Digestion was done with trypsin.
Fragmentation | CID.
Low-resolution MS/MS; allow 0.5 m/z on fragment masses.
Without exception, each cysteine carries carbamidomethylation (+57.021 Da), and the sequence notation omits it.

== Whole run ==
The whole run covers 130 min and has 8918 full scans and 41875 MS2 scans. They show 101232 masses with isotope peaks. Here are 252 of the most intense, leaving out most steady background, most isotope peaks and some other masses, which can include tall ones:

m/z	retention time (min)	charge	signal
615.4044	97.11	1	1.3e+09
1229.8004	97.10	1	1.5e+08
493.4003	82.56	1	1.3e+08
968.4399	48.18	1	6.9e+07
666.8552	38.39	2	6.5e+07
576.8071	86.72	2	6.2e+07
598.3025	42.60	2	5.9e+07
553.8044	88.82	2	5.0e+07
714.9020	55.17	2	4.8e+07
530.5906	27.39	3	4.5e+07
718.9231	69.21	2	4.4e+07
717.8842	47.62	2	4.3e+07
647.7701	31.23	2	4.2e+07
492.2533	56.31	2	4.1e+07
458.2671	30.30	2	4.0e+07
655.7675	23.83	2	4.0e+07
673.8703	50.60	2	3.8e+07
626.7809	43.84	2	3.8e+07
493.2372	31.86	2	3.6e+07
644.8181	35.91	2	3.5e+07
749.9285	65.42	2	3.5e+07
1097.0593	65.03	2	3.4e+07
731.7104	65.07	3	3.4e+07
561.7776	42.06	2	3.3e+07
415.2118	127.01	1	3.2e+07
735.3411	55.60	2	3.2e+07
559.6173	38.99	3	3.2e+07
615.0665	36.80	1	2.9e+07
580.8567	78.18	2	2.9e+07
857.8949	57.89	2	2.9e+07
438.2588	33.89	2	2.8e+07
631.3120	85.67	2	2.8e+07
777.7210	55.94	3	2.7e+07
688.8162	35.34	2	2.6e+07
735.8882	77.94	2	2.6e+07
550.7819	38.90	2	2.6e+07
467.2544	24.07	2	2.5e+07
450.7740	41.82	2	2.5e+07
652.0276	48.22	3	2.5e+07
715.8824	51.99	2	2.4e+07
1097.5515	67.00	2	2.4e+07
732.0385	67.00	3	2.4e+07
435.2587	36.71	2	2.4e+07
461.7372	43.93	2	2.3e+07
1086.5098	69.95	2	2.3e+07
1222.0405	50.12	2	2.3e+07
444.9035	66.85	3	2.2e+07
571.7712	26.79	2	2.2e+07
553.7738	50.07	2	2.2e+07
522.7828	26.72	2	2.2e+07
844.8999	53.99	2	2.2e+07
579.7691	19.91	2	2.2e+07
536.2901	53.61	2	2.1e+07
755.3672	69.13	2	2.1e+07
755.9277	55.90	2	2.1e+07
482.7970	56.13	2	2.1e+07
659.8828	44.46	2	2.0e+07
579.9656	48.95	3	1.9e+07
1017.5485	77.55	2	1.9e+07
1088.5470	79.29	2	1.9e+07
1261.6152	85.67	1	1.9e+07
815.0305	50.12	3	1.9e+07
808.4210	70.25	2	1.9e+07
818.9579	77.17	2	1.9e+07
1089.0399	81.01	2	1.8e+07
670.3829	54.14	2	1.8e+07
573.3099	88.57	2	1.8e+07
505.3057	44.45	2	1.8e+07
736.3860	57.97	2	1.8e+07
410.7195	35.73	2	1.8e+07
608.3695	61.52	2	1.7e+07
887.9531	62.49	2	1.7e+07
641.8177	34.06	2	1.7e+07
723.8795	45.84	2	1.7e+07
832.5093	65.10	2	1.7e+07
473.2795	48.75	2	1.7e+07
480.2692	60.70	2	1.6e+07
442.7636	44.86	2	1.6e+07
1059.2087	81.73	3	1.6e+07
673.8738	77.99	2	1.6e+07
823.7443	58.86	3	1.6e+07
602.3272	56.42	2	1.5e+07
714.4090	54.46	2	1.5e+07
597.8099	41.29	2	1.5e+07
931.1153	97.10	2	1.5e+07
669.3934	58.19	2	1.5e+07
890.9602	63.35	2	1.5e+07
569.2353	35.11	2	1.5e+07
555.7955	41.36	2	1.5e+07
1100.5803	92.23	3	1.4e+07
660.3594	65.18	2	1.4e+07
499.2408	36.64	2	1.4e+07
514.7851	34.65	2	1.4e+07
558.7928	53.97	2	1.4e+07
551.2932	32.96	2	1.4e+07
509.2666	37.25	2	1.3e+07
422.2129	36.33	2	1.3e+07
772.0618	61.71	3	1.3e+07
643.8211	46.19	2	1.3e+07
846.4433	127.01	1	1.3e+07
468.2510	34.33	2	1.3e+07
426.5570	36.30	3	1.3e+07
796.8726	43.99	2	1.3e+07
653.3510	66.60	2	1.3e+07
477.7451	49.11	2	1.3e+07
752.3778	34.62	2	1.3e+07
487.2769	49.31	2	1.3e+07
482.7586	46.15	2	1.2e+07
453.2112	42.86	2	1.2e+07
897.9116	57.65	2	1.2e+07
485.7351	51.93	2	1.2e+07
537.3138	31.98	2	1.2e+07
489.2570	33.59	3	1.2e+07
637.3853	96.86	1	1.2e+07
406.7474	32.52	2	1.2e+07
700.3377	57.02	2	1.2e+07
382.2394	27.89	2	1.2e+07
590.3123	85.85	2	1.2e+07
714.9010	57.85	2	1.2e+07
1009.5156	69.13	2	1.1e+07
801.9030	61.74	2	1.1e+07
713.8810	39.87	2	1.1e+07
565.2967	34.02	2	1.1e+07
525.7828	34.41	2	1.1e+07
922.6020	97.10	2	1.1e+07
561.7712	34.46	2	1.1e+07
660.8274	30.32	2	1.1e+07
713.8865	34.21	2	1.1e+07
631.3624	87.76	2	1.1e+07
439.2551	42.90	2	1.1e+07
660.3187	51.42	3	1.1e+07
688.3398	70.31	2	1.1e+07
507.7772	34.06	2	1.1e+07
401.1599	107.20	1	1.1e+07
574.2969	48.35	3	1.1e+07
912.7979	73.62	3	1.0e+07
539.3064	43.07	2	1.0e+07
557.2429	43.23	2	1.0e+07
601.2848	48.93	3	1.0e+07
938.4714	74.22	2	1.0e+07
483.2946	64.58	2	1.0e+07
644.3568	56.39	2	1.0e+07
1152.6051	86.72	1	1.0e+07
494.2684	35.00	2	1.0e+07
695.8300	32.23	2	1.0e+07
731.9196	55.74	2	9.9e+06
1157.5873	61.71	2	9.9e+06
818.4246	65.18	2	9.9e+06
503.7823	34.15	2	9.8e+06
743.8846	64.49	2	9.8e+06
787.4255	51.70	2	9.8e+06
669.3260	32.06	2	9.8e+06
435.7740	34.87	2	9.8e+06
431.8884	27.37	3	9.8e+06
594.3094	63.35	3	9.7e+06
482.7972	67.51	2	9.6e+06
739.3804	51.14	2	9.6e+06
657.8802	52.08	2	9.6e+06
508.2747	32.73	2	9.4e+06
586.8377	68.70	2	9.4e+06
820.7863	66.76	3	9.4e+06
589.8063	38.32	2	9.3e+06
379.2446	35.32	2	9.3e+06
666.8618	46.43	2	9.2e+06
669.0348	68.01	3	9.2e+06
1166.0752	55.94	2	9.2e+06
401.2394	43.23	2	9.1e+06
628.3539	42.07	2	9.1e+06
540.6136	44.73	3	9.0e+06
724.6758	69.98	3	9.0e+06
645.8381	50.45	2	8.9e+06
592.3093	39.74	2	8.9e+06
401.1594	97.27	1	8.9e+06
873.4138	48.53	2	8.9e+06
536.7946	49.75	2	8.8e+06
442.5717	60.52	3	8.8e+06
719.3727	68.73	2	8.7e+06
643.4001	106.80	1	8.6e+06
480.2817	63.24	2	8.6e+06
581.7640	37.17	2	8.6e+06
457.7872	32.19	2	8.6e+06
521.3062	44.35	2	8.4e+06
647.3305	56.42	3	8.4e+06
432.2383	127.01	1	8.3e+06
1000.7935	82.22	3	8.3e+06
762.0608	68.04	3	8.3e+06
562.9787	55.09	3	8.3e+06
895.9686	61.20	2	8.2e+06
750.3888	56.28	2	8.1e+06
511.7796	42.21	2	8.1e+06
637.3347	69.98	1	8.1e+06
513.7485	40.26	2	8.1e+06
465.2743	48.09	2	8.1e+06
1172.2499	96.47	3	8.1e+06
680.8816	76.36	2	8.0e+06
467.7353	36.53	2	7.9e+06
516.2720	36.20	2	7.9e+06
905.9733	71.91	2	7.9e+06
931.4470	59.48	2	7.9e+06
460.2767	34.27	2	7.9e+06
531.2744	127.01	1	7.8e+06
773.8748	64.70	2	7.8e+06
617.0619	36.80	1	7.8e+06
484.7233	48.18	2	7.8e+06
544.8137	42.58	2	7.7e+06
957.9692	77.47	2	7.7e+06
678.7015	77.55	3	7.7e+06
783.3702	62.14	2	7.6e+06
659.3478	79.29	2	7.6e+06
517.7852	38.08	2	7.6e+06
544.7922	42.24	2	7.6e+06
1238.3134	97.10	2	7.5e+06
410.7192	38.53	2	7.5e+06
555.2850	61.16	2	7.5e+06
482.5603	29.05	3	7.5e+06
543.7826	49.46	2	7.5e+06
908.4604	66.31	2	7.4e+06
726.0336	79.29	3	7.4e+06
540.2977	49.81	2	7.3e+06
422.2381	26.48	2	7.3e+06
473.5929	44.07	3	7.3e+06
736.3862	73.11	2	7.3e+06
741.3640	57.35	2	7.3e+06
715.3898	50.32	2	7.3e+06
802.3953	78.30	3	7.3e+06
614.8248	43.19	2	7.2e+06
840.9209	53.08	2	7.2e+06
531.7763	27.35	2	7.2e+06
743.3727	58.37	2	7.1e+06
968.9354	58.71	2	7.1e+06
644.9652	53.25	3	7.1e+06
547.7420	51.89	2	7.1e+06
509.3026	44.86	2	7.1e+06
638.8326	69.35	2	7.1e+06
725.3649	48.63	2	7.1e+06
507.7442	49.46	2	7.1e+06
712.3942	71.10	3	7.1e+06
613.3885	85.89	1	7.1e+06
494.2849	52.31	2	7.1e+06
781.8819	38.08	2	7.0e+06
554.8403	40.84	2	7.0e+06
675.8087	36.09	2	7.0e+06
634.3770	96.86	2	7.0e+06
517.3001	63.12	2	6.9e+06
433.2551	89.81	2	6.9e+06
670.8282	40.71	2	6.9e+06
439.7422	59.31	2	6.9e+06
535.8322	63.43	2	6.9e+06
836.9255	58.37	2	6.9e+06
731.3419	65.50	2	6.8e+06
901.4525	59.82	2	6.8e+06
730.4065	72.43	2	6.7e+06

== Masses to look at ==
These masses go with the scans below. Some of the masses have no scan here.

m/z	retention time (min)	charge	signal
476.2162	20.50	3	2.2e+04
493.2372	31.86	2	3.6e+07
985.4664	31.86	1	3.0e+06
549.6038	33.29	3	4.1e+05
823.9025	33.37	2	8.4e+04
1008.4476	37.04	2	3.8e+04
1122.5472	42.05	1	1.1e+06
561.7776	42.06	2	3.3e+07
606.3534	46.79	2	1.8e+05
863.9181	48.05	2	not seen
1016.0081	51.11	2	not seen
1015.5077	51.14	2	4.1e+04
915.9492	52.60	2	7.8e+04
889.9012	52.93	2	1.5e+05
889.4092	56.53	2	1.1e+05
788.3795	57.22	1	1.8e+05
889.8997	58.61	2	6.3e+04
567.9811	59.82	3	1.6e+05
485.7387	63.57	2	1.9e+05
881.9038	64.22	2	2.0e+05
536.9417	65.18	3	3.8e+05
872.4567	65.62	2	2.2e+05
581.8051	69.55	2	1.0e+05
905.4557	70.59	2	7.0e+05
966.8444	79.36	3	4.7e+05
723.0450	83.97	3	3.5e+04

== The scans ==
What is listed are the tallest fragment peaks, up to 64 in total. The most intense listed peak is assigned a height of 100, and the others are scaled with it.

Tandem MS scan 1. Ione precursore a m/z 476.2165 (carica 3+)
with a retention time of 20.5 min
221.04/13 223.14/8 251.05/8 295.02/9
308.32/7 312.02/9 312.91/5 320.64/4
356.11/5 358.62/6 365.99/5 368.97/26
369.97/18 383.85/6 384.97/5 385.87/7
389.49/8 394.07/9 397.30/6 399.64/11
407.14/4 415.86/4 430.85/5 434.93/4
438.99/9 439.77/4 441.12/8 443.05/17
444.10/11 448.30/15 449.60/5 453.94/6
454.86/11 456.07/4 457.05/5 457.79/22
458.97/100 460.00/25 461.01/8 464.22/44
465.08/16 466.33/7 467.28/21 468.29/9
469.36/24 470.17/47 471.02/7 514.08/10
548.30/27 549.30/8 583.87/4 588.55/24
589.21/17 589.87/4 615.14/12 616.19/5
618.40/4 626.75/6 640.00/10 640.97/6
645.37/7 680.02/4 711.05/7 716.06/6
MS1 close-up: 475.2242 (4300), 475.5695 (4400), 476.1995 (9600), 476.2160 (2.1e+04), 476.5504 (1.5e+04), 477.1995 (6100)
Proposed peptide: HIGGCDATTAMHR
Est. probability: 99%
Could also be: none in contention
Annotation:
251.05	b(2)
295.02	y(2)-NH3
312.02	y(2)
358.62	y(6)²⁺
394.07	y(7)²⁺
443.05	y(3)
448.30	b(9)-H2O²⁺
470.17	parent-H2O³⁺
514.08	y(4)
588.55	y(11)²⁺
615.14	y(5)
616.19	y(5)+i
640.00	b(6)
711.05	b(7)

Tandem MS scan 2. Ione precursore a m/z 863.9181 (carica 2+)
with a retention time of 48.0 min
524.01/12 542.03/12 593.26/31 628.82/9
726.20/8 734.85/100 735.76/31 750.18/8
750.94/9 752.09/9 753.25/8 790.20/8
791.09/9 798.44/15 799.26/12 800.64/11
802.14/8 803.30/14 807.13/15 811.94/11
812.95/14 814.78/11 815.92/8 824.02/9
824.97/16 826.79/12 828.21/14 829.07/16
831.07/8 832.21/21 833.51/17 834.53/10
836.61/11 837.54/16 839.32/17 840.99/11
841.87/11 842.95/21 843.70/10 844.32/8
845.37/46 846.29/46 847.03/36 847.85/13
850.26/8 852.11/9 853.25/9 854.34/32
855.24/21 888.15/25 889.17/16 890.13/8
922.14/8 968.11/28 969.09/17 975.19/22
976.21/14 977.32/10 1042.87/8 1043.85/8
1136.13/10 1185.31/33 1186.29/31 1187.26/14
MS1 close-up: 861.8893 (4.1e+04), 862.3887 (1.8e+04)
Proposed peptide: EEPDAPLSPAM(ox)DAVIR
Est. probability: 90%
Could also be: none in contention
Annotation:
524.01	b(5)-H2O
542.03	b(5)
593.26	y(11)²⁺
628.82	y(12)²⁺
734.85	y(14)²⁺
752.09	b(7)
790.20	y(15)-H2O²⁺
791.09	y(7)
839.32	b(8)
888.15	y(8)
889.17	y(8)+i
975.19	y(9)
976.21	y(9)+i
1185.31	y(11)
1186.29	y(11)+i

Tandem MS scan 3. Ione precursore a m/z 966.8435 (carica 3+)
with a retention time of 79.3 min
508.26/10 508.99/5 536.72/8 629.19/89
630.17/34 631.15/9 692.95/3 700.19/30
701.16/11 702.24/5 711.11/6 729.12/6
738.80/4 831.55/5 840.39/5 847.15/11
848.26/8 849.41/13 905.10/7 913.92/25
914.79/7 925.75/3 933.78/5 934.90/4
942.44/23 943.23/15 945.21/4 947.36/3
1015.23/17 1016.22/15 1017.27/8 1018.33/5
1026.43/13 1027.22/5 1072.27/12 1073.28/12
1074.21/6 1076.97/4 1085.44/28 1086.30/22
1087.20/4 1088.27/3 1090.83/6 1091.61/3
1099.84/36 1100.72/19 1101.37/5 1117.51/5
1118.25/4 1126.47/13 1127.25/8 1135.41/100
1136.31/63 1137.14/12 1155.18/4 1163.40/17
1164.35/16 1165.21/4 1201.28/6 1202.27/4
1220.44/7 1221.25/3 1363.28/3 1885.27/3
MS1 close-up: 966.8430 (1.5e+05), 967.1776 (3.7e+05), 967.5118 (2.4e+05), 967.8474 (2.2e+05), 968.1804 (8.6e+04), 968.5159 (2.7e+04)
Proposed peptide: STSALLGVPLGHNSSYLEGPAFAPPFIR
Est. probability: 90%
Could also be: none in contention
Annotation:
508.26	y(9)²⁺
536.72	y(10)²⁺
629.19	y(5)
700.19	y(6)
701.16	y(6)+i
729.12	b(8)
840.39	b(17)-H2O²⁺
847.15	y(7)
849.41	b(17)²⁺
913.92	b(18)²⁺
942.44	b(19)²⁺
1015.23	y(9)
1026.43	b(21)²⁺
1072.27	y(10)
1085.44	y(20)²⁺
1090.83	b(22)-H2O²⁺
1099.84	b(22)²⁺
1126.47	b(23)-H2O²⁺ or y(21)-NH3²⁺
1135.41	b(23)²⁺ or y(21)²⁺
1163.40	y(22)²⁺
1201.28	y(11)
1202.27	y(11)+i

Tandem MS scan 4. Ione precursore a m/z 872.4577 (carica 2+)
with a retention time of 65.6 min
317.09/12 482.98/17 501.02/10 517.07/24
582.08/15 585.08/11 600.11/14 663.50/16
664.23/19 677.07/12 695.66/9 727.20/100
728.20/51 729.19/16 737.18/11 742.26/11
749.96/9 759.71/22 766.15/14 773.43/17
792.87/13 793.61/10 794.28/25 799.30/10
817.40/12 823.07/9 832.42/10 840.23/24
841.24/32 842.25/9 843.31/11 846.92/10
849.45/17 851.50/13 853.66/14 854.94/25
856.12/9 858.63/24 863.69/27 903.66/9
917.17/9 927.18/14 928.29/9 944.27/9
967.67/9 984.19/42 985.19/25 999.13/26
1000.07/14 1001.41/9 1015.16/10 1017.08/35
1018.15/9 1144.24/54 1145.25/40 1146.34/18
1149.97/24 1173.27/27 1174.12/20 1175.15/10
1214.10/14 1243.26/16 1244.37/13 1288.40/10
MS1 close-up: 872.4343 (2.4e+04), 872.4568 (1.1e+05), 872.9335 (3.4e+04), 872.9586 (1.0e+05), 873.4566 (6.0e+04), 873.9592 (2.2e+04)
Proposed peptide: TGGLGDVCGSLPISLAAR
Est. probability: 99%
Could also be: none in contention
Annotation:
317.09	y(3)
482.98	b(6)-H2O
501.02	b(6)
517.07	y(5)
582.08	b(7)-H2O
600.11	b(7)
727.20	y(7)
728.20	y(7)+i
840.23	y(8)
927.18	y(9)
928.29	y(9)+i
984.19	y(10)
985.19	y(10)+i
999.13	b(11)-H2O
1000.07	b(11)-H2O+i
1017.08	b(11)
1018.15	b(11)+i
1144.24	y(11)
1145.25	y(11)+i
1243.26	y(12)
1244.37	y(12)+i

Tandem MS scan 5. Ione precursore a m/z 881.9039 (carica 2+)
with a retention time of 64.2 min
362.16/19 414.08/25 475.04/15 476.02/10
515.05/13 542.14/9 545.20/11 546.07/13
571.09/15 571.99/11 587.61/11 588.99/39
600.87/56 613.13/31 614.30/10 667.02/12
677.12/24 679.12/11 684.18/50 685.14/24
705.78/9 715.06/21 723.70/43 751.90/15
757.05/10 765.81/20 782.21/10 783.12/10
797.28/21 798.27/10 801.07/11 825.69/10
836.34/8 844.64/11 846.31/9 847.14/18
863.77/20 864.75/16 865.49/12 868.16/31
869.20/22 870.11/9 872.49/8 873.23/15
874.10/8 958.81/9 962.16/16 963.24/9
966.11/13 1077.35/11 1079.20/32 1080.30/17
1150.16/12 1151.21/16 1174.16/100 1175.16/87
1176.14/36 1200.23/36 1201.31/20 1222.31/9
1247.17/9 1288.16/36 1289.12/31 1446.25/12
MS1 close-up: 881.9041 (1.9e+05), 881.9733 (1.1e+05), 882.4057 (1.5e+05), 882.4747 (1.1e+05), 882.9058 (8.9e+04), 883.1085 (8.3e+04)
Proposed peptide: TMEINPDN(deam)GIMEELR
Est. probability: 98%
Could also be: none in contention
Annotation:
475.04	b(4)
546.07	y(4)
571.09	b(5)-H2O
587.61	y(10)²⁺
588.99	b(5)
677.12	y(5)
765.81	y(13)²⁺
801.07	b(7)
847.14	y(7)
872.49	parent-H2O²⁺
962.16	y(8)
963.24	y(8)+i
1077.35	y(9)
1174.16	y(10)
1175.16	y(10)+i
1200.23	b(11)-NH3
1201.31	b(11)-NH3+i
1288.16	y(11)
1289.12	y(11)+i

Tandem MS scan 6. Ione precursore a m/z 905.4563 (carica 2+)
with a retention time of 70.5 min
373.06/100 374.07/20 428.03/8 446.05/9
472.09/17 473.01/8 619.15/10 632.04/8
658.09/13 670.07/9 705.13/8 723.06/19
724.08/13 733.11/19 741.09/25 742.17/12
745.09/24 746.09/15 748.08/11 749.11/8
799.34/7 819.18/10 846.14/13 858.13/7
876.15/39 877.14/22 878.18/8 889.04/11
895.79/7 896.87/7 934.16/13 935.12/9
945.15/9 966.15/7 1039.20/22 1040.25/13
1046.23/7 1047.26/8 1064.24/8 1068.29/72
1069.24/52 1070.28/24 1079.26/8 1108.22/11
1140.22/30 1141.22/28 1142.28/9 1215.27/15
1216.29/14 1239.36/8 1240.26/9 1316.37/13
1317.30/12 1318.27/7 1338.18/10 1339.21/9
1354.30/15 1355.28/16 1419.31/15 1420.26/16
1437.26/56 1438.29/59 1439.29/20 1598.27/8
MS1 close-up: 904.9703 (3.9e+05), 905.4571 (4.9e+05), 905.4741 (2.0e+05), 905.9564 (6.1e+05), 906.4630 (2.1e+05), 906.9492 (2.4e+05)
Proposed peptide: VIGWDVTYGAEFVPEK
Est. probability: 99%
Could also be: none in contention
Annotation:
373.06	y(3)
374.07	y(3)+i
428.03	a(4)
472.09	y(4)
619.15	y(5)
670.07	b(6)
748.08	y(6)
799.34	y(14)²⁺
819.18	y(7)
858.13	y(8)-H2O
876.15	y(8)
877.14	y(8)+i
934.16	b(8)
935.12	b(8)+i
1039.20	y(9)
1040.25	y(9)+i
1140.22	y(10)
1141.22	y(10)+i
1239.36	y(11)
1338.18	b(12)
1339.21	b(12)+i
1354.30	y(12)
1355.28	y(12)+i
1419.31	b(13)-H2O
1437.26	b(13)
1438.29	b(13)+i

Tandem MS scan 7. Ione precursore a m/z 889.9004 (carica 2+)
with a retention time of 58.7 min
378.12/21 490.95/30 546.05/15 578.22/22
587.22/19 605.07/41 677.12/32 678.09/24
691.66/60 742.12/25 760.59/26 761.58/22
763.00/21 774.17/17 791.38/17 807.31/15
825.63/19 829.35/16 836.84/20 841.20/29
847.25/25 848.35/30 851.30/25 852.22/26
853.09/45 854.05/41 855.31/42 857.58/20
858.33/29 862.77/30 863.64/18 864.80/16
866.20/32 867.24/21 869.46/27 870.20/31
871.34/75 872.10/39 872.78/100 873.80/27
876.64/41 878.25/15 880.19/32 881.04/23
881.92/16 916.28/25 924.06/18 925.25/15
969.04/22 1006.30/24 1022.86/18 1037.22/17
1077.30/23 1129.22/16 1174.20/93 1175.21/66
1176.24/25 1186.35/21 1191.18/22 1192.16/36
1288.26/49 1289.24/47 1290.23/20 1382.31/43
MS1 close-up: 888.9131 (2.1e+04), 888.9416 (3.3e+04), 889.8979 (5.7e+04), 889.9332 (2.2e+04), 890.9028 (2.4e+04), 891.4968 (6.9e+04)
Relative to scan 5, this peptide measures about 15.99 Da heavier. The peaks in common include that scan's y(4), y(5), y(7), y(9), y(10) and y(11). Moved by the same mass: scan 5's b(4) to 490.95, b(5) to 605.07.
Proposed peptide: TM(ox)EINPDN(deam)GIMEELR
Est. probability: 50%
Could also be: none in contention
Annotation:
490.95	b(4)
546.05	y(4)
605.07	b(5)
677.12	y(5)
847.25	y(7)
1077.30	y(9)
1174.20	y(10)
1175.21	y(10)+i
1288.26	y(11)
1289.24	y(11)+i

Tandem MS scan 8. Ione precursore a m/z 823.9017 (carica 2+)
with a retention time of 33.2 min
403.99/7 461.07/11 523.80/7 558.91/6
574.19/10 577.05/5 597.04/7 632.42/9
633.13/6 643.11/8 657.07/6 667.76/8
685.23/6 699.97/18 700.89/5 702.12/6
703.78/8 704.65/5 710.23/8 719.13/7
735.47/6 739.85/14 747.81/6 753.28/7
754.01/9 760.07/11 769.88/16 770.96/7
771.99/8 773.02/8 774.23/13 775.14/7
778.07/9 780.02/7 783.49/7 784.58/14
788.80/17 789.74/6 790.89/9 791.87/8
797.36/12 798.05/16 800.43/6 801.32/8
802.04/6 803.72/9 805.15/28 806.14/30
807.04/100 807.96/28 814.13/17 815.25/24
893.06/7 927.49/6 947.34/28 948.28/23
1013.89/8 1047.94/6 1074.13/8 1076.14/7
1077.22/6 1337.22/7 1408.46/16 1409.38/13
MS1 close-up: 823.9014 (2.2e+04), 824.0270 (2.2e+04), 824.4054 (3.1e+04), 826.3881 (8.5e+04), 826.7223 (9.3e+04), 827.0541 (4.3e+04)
Proposed peptide: THACTEPYIIATNR
Est. probability: 85%
Could also be: none in contention
Annotation:
461.07	y(4)
574.19	y(5)
699.97	b(6)
700.89	b(6)+i
797.36	b(7)
947.34	y(8)
1408.46	y(12)
1409.38	y(12)+i

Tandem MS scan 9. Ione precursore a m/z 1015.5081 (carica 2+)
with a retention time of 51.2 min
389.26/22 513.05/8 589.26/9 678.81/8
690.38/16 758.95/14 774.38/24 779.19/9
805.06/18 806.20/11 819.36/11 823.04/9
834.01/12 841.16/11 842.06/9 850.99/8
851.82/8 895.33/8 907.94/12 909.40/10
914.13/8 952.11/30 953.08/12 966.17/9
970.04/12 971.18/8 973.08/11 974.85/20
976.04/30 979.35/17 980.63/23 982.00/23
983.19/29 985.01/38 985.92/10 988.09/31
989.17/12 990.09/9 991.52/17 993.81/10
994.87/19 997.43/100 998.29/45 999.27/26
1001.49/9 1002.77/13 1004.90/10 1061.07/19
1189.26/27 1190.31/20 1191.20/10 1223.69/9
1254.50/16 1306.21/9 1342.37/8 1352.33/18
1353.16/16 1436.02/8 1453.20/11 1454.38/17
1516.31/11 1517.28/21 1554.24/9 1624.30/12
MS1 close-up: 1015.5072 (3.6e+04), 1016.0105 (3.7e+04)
Proposed peptide: SQIFTTYQDQQTTVEIK
Est. probability: 99%
Could also be: none in contention
Annotation:
589.26	y(5)
823.04	b(7)-H2O
841.16	b(7)
850.99	y(14)²⁺
907.94	y(15)²⁺
952.11	b(8)-NH3
953.08	b(8)-NH3+i
1061.07	y(9)
1189.26	y(10)
1190.31	y(10)+i
1352.33	y(11)
1353.16	y(11)+i

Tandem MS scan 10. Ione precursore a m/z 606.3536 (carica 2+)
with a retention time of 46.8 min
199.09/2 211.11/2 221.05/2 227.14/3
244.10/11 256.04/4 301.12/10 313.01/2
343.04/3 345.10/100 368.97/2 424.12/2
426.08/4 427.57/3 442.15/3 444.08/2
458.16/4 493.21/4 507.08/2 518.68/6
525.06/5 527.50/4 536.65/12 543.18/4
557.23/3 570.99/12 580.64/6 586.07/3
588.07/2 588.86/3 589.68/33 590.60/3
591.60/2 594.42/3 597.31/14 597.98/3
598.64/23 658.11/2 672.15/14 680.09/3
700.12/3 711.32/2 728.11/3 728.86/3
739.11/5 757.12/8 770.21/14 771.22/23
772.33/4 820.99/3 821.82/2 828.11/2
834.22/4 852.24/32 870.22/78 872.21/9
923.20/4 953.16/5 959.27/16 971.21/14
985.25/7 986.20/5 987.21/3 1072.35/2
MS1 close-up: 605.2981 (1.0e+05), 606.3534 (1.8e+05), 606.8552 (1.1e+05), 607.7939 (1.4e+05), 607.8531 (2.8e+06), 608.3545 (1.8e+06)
Proposed peptide: no peptide assigned

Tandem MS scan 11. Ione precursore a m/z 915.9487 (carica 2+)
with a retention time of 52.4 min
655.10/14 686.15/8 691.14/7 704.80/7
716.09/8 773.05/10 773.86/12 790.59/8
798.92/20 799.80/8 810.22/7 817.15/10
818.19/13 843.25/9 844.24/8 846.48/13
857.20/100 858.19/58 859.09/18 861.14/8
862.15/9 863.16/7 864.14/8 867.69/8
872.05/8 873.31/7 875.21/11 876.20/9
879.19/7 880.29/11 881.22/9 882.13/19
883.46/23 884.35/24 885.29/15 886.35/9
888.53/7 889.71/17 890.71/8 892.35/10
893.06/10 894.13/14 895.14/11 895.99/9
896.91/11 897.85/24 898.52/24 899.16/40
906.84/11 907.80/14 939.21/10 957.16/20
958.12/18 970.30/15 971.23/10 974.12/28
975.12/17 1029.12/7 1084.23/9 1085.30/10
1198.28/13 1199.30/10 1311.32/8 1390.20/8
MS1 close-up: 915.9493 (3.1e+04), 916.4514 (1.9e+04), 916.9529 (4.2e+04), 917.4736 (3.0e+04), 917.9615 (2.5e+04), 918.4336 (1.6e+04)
Proposed peptide: SM(ox)LGDLNNLPQEDQLK
Est. probability: 99%
Could also be: none in contention
Annotation:
704.80	y(12)-H2O²⁺
798.92	y(14)²⁺
857.20	y(7)
858.19	y(7)+i
861.14	b(8)
906.84	parent-H2O²⁺
957.16	b(9)-NH3
970.30	y(8)
971.23	y(8)+i
974.12	b(9)
975.12	b(9)+i
1084.23	y(9)
1198.28	y(10)

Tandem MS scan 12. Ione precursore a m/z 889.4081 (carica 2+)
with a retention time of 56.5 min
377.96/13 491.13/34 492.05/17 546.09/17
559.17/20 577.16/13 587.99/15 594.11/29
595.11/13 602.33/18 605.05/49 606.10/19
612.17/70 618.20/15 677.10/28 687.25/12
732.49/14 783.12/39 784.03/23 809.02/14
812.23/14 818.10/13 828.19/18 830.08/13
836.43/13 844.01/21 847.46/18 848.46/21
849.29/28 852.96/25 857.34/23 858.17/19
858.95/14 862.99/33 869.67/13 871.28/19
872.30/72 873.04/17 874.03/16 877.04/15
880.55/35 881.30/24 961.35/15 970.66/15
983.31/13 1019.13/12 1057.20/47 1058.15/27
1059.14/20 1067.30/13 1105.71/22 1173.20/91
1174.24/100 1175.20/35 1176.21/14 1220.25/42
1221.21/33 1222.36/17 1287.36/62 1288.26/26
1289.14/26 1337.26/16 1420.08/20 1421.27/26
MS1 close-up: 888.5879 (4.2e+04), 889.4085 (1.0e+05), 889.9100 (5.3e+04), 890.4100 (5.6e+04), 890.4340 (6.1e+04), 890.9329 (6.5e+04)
Relative to scan 5, this peptide measures about 15.01 Da heavier. Recurring here: that scan's y(4), y(5) and y(7).
Proposed peptide: TM(ox)EINPDNGIMEELR
Est. probability: 99%
Could also be: none in contention
Annotation:
377.96	b(3)
491.13	b(4)
546.09	y(4)
577.16	a(5)
587.99	b(5)-NH3
605.05	b(5)
606.10	b(5)+i
677.10	y(5)
847.46	y(7)
880.55	parent-H2O²⁺
961.35	y(8)
1173.20	y(10)
1287.36	y(11)
1288.26	y(11)+i

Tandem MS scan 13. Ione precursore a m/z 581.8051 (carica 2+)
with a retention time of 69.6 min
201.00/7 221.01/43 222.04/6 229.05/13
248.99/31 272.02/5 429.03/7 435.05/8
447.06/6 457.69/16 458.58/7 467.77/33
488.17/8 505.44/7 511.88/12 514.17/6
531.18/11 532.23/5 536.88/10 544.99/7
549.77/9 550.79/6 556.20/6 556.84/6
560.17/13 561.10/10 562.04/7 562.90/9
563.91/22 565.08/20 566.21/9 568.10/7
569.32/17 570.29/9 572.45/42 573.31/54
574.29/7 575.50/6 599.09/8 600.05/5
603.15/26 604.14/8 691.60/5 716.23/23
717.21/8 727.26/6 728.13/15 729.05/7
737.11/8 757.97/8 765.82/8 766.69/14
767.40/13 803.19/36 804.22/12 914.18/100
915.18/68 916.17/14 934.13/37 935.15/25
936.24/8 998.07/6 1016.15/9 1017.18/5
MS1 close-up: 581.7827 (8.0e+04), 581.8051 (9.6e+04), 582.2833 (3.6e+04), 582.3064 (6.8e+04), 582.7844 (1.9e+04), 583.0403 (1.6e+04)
Proposed peptide: LDMSLDDLIK
Est. probability: 75%
Could also be: LDMSLDDIIK (prob. 25%)
Annotation, taking the likeliest candidate:
201.00	a(2)
229.05	b(2)
429.03	b(4)-H2O
447.06	b(4)
467.77	y(8)²⁺
488.17	y(4)
560.17	b(5)
572.45	parent-H2O²⁺
603.15	y(5)
604.14	y(5)+i
716.23	y(6)
717.21	y(6)+i
803.19	y(7)
804.22	y(7)+i
934.13	y(8)
935.15	y(8)+i
1016.15	b(9)
1017.18	b(9)+i

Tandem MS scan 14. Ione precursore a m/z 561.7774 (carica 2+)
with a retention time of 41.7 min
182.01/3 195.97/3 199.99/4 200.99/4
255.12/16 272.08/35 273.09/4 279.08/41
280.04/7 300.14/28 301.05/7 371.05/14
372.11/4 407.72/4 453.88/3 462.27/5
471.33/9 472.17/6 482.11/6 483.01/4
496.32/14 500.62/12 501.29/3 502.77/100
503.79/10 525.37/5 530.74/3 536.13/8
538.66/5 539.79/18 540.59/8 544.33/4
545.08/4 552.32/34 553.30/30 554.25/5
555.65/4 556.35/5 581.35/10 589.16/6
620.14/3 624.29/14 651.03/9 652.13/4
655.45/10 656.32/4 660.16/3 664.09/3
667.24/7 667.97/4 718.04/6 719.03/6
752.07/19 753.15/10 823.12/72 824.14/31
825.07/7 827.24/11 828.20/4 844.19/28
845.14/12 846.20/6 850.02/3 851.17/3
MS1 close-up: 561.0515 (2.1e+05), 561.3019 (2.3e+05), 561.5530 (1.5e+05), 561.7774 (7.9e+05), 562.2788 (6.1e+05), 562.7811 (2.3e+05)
Proposed peptide: WLATDKEPY
Est. probability: 99%
Could also be: none in contention
Annotation:
182.01	y(1)
272.08	a(2)
279.08	y(2)
300.14	b(2)
371.05	b(3)
372.11	b(3)+i
471.33	b(8)²⁺
536.13	y(4)
552.32	parent-H2O²⁺
651.03	y(5)
652.13	y(5)+i
752.07	y(6)
753.15	y(6)+i
823.12	y(7)
824.14	y(7)+i
827.24	b(7)-NH3
828.20	b(7)-NH3+i
844.19	b(7)
845.14	b(7)+i

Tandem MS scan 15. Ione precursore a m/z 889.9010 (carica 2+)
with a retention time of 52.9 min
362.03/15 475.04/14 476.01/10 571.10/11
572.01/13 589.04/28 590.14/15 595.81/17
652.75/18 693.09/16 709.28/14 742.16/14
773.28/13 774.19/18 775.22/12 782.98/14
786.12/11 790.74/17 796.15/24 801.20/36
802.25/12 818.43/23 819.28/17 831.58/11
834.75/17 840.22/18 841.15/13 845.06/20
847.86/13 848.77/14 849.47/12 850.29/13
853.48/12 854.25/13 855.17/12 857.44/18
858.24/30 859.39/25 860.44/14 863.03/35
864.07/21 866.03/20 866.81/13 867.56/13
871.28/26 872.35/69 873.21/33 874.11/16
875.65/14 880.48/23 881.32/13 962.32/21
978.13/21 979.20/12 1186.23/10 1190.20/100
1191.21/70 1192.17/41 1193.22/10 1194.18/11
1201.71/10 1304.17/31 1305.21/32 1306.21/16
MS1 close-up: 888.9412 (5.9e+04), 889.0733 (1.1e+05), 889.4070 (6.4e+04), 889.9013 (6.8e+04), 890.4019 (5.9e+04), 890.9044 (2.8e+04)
Compared with scan 5, the neutral mass is about 15.99 Da heavier. Recurring here: scan 5's b(4), b(5) and b(7). Moved by the same mass: that scan's y(5) to 693.09, y(7) to 863.03, y(8) to 978.13, y(10) to 1190.20, y(11) to 1304.17.
Proposed peptide: TMEINPDN(deam)GIM(ox)EELR
Est. probability: 95%
Could also be: none in contention
Annotation:
362.03	b(3)
475.04	b(4)
571.10	b(5)-H2O
572.01	b(5)-NH3
589.04	b(5)
652.75	y(11)²⁺
693.09	y(5)
709.28	y(12)²⁺
782.98	b(7)-H2O
801.20	b(7)
802.25	b(7)+i
863.03	y(7)
864.07	y(7)+i
880.48	parent-H2O²⁺
978.13	y(8)
979.20	y(8)+i
1190.20	y(10)
1191.21	y(10)+i
1304.17	y(11)

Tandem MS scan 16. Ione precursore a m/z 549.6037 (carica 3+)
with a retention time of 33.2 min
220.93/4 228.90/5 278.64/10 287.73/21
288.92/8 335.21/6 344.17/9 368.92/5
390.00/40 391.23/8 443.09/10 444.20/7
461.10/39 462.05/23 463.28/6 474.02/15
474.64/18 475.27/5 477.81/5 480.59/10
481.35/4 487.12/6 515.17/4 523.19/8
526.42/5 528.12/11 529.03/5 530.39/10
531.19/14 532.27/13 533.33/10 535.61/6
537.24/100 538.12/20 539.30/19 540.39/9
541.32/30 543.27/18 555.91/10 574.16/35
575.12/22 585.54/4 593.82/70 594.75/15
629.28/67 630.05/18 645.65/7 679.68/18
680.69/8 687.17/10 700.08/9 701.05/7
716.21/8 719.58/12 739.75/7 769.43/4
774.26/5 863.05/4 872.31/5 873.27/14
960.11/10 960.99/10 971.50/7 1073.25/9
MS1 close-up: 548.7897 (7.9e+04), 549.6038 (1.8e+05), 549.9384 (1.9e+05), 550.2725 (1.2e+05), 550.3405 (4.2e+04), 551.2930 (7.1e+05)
The same neutral mass as scan 8, at another charge and at about the same time. Recurring here: scan 8's b(6), y(4) and y(5).
Proposed peptide: THACTEPYIIATNR
Est. probability: 90%
Could also be: none in contention
Annotation:
220.93	b(2)-H2O
287.73	y(5)²⁺
344.17	y(6)²⁺
390.00	y(3)
443.09	y(4)-H2O
461.10	y(4)
474.64	y(8)²⁺
480.59	b(8)²⁺
528.12	b(9)-H2O²⁺
537.24	b(9)²⁺
574.16	y(5)
593.82	b(10)²⁺
629.28	b(11)²⁺
679.68	b(12)²⁺
687.17	y(6)
700.08	b(6)
960.11	b(8)
1073.25	b(9)

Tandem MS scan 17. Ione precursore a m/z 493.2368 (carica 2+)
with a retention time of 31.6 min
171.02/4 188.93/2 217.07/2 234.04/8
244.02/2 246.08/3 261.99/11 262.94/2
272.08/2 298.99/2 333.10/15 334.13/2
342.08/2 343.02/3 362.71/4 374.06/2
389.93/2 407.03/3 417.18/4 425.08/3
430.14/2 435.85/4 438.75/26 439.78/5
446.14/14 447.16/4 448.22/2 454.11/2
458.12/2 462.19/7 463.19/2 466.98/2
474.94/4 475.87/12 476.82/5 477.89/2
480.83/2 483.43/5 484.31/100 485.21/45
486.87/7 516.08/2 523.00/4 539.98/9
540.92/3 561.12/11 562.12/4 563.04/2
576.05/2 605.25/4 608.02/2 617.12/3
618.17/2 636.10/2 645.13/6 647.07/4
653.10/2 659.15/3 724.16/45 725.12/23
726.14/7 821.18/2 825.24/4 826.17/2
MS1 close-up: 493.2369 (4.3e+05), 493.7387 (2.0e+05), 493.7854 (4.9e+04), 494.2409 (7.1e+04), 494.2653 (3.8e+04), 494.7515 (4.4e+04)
Proposed peptide: CTYDISVK
Est. probability: 99%
Could also be: none in contention
Annotation:
234.04	a(2)
246.08	y(2)
261.99	b(2)
333.10	y(3)
407.03	b(3)-H2O
425.08	b(3)
446.14	y(4)
447.16	y(4)+i
484.31	parent-H2O²⁺
539.98	b(4)
540.92	b(4)+i
561.12	y(5)
562.12	y(5)+i
653.10	b(5)
724.16	y(6)
725.12	y(6)+i
825.24	y(7)
826.17	y(7)+i

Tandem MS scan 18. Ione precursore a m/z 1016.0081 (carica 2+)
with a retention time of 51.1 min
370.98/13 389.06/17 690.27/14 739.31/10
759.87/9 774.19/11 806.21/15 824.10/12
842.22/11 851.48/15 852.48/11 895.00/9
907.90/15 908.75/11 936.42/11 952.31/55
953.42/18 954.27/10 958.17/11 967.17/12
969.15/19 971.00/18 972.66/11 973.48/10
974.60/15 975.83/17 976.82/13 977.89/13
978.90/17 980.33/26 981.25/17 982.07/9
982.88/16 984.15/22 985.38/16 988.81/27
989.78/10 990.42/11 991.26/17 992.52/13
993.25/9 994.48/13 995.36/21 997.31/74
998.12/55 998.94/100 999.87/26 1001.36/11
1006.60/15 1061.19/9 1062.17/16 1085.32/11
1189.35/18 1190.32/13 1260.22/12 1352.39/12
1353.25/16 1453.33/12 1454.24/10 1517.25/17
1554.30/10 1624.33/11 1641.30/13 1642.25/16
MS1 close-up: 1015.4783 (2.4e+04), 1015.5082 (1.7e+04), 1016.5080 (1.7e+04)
Proposed peptide: SQIFTTYQDQQTTVEIK selected as M+1
Est. probability: 80%
Could also be: SQ(deam)IFTTYQDQQTTVEIK (prob. 15%)
Annotation, taking the likeliest candidate:
370.98	y(3)-H2O
389.06	y(3)
690.27	y(6)
824.10	b(7)-NH3
851.48	y(14)²⁺
907.90	y(15)²⁺
952.31	b(8)-NH3
953.42	b(8)-NH3+i
969.15	b(8)
1006.60	parent-H2O²⁺
1061.19	y(9)
1189.35	y(10)
1190.32	y(10)+i
1352.39	y(11)
1453.33	y(12)
1454.24	y(12)+i

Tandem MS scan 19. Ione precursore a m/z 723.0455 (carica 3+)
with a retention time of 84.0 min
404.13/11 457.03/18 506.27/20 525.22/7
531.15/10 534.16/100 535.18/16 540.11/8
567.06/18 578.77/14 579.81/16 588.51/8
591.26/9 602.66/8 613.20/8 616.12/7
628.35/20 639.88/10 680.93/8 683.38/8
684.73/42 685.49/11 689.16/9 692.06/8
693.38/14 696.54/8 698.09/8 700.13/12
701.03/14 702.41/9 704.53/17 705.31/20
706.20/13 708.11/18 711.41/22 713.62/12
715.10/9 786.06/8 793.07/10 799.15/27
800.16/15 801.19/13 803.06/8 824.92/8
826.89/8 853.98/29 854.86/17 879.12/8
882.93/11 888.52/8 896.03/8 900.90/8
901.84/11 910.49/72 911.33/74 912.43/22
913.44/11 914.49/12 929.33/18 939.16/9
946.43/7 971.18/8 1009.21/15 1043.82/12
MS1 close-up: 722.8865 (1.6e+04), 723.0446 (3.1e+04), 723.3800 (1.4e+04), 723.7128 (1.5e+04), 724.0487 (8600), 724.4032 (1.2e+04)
Proposed peptide: YQLPVVVIVFNN(deam)GGVYGGDR
Est. probability: 70%
Could also be: YQLPVVVIVFN(deam)NGGVYGGDR (prob. 15%)
Annotation, taking the likeliest candidate:
404.13	y(4)
567.06	y(5)
578.77	y(11)²⁺
579.81	b(10)²⁺
628.35	y(12)²⁺
683.38	b(6)-NH3
684.73	y(13)²⁺
700.13	b(6)
911.33	b(17)²⁺
1009.21	y(10)

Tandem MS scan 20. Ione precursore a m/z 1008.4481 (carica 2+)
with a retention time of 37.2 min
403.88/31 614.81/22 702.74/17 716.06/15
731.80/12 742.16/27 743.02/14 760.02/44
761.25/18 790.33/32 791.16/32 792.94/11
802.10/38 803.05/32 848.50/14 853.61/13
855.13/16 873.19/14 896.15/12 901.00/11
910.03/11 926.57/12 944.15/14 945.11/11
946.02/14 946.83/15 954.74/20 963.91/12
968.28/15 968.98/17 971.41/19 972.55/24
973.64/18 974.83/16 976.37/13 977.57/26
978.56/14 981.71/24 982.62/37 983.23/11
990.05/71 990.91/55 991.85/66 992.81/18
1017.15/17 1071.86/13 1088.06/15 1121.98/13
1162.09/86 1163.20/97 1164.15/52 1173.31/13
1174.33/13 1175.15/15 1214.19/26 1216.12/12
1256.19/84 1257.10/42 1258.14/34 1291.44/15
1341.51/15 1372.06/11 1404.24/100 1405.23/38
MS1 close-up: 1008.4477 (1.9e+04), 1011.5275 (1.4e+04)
Proposed peptide: SHFDSWPAGSAAPTNEEGR
Est. probability: 90%
Could also be: none in contention
Annotation:
742.16	b(6)-H2O
743.02	b(6)-H2O+i
760.02	b(6)
802.10	y(7)
855.13	y(8)-H2O
873.19	y(8)
896.15	y(17)²⁺
910.03	b(8)-H2O
944.15	y(9)
1088.06	y(11)
1214.19	b(12)
1256.19	y(13)
1257.10	y(13)+i

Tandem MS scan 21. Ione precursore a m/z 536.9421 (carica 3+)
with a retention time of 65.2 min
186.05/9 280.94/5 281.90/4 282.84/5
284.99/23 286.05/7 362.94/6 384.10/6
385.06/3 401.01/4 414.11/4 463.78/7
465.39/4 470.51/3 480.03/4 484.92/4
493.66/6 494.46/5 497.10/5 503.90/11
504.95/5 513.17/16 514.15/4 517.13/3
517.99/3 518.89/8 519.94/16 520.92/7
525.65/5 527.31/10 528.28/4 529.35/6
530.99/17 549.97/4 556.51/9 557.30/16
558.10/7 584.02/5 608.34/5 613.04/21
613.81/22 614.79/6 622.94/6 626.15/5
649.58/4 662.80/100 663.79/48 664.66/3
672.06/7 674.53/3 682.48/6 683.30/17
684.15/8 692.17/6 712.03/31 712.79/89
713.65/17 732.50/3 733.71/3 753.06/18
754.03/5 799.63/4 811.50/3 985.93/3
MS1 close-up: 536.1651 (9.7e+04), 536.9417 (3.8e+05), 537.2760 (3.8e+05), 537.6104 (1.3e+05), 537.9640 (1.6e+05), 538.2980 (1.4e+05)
Proposed peptide: NAVVLWAMHPWER
Est. probability: 99%
Could also be: none in contention
Annotation:
186.05	b(2)
284.99	b(3)
384.10	b(4)
463.78	y(7)²⁺
497.10	b(5)
530.99	parent-H2O³⁺
556.51	y(8)²⁺
613.04	y(9)²⁺
662.80	y(10)²⁺
683.30	b(6)
684.15	b(6)+i
712.79	y(11)²⁺

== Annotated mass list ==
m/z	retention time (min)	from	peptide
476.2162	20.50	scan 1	HIGGCDATTAMHR
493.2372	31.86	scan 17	CTYDISVK
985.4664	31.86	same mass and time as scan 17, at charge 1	CTYDISVK
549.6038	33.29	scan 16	THACTEPYIIATNR
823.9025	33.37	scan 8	THACTEPYIIATNR
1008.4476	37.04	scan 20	SHFDSWPAGSAAPTNEEGR
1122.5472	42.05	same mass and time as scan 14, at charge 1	WLATDKEPY
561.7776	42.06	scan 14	WLATDKEPY
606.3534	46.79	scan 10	unknown
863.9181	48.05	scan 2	EEPDAPLSPAM(ox)DAVIR
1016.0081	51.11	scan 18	SQIFTTYQDQQTTVEIK selected as M+1 (uncertain)
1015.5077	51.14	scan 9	SQIFTTYQDQQTTVEIK
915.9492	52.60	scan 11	SM(ox)LGDLNNLPQEDQLK
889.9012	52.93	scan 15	TMEINPDN(deam)GIM(ox)EELR
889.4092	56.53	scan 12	TM(ox)EINPDNGIMEELR
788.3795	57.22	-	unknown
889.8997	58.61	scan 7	TM(ox)EINPDN(deam)GIMEELR (uncertain)
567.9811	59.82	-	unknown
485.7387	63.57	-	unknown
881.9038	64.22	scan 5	TMEINPDN(deam)GIMEELR
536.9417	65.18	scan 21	NAVVLWAMHPWER
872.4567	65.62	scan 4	TGGLGDVCGSLPISLAAR
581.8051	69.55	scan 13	LDMSLDDLIK (I or L uncertain)
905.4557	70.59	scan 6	VIGWDVTYGAEFVPEK
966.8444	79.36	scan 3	STSALLGVPLGHNSSYLEGPAFAPPFIR
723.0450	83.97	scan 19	YQLPVVVIVFNN(deam)GGVYGGDR (uncertain)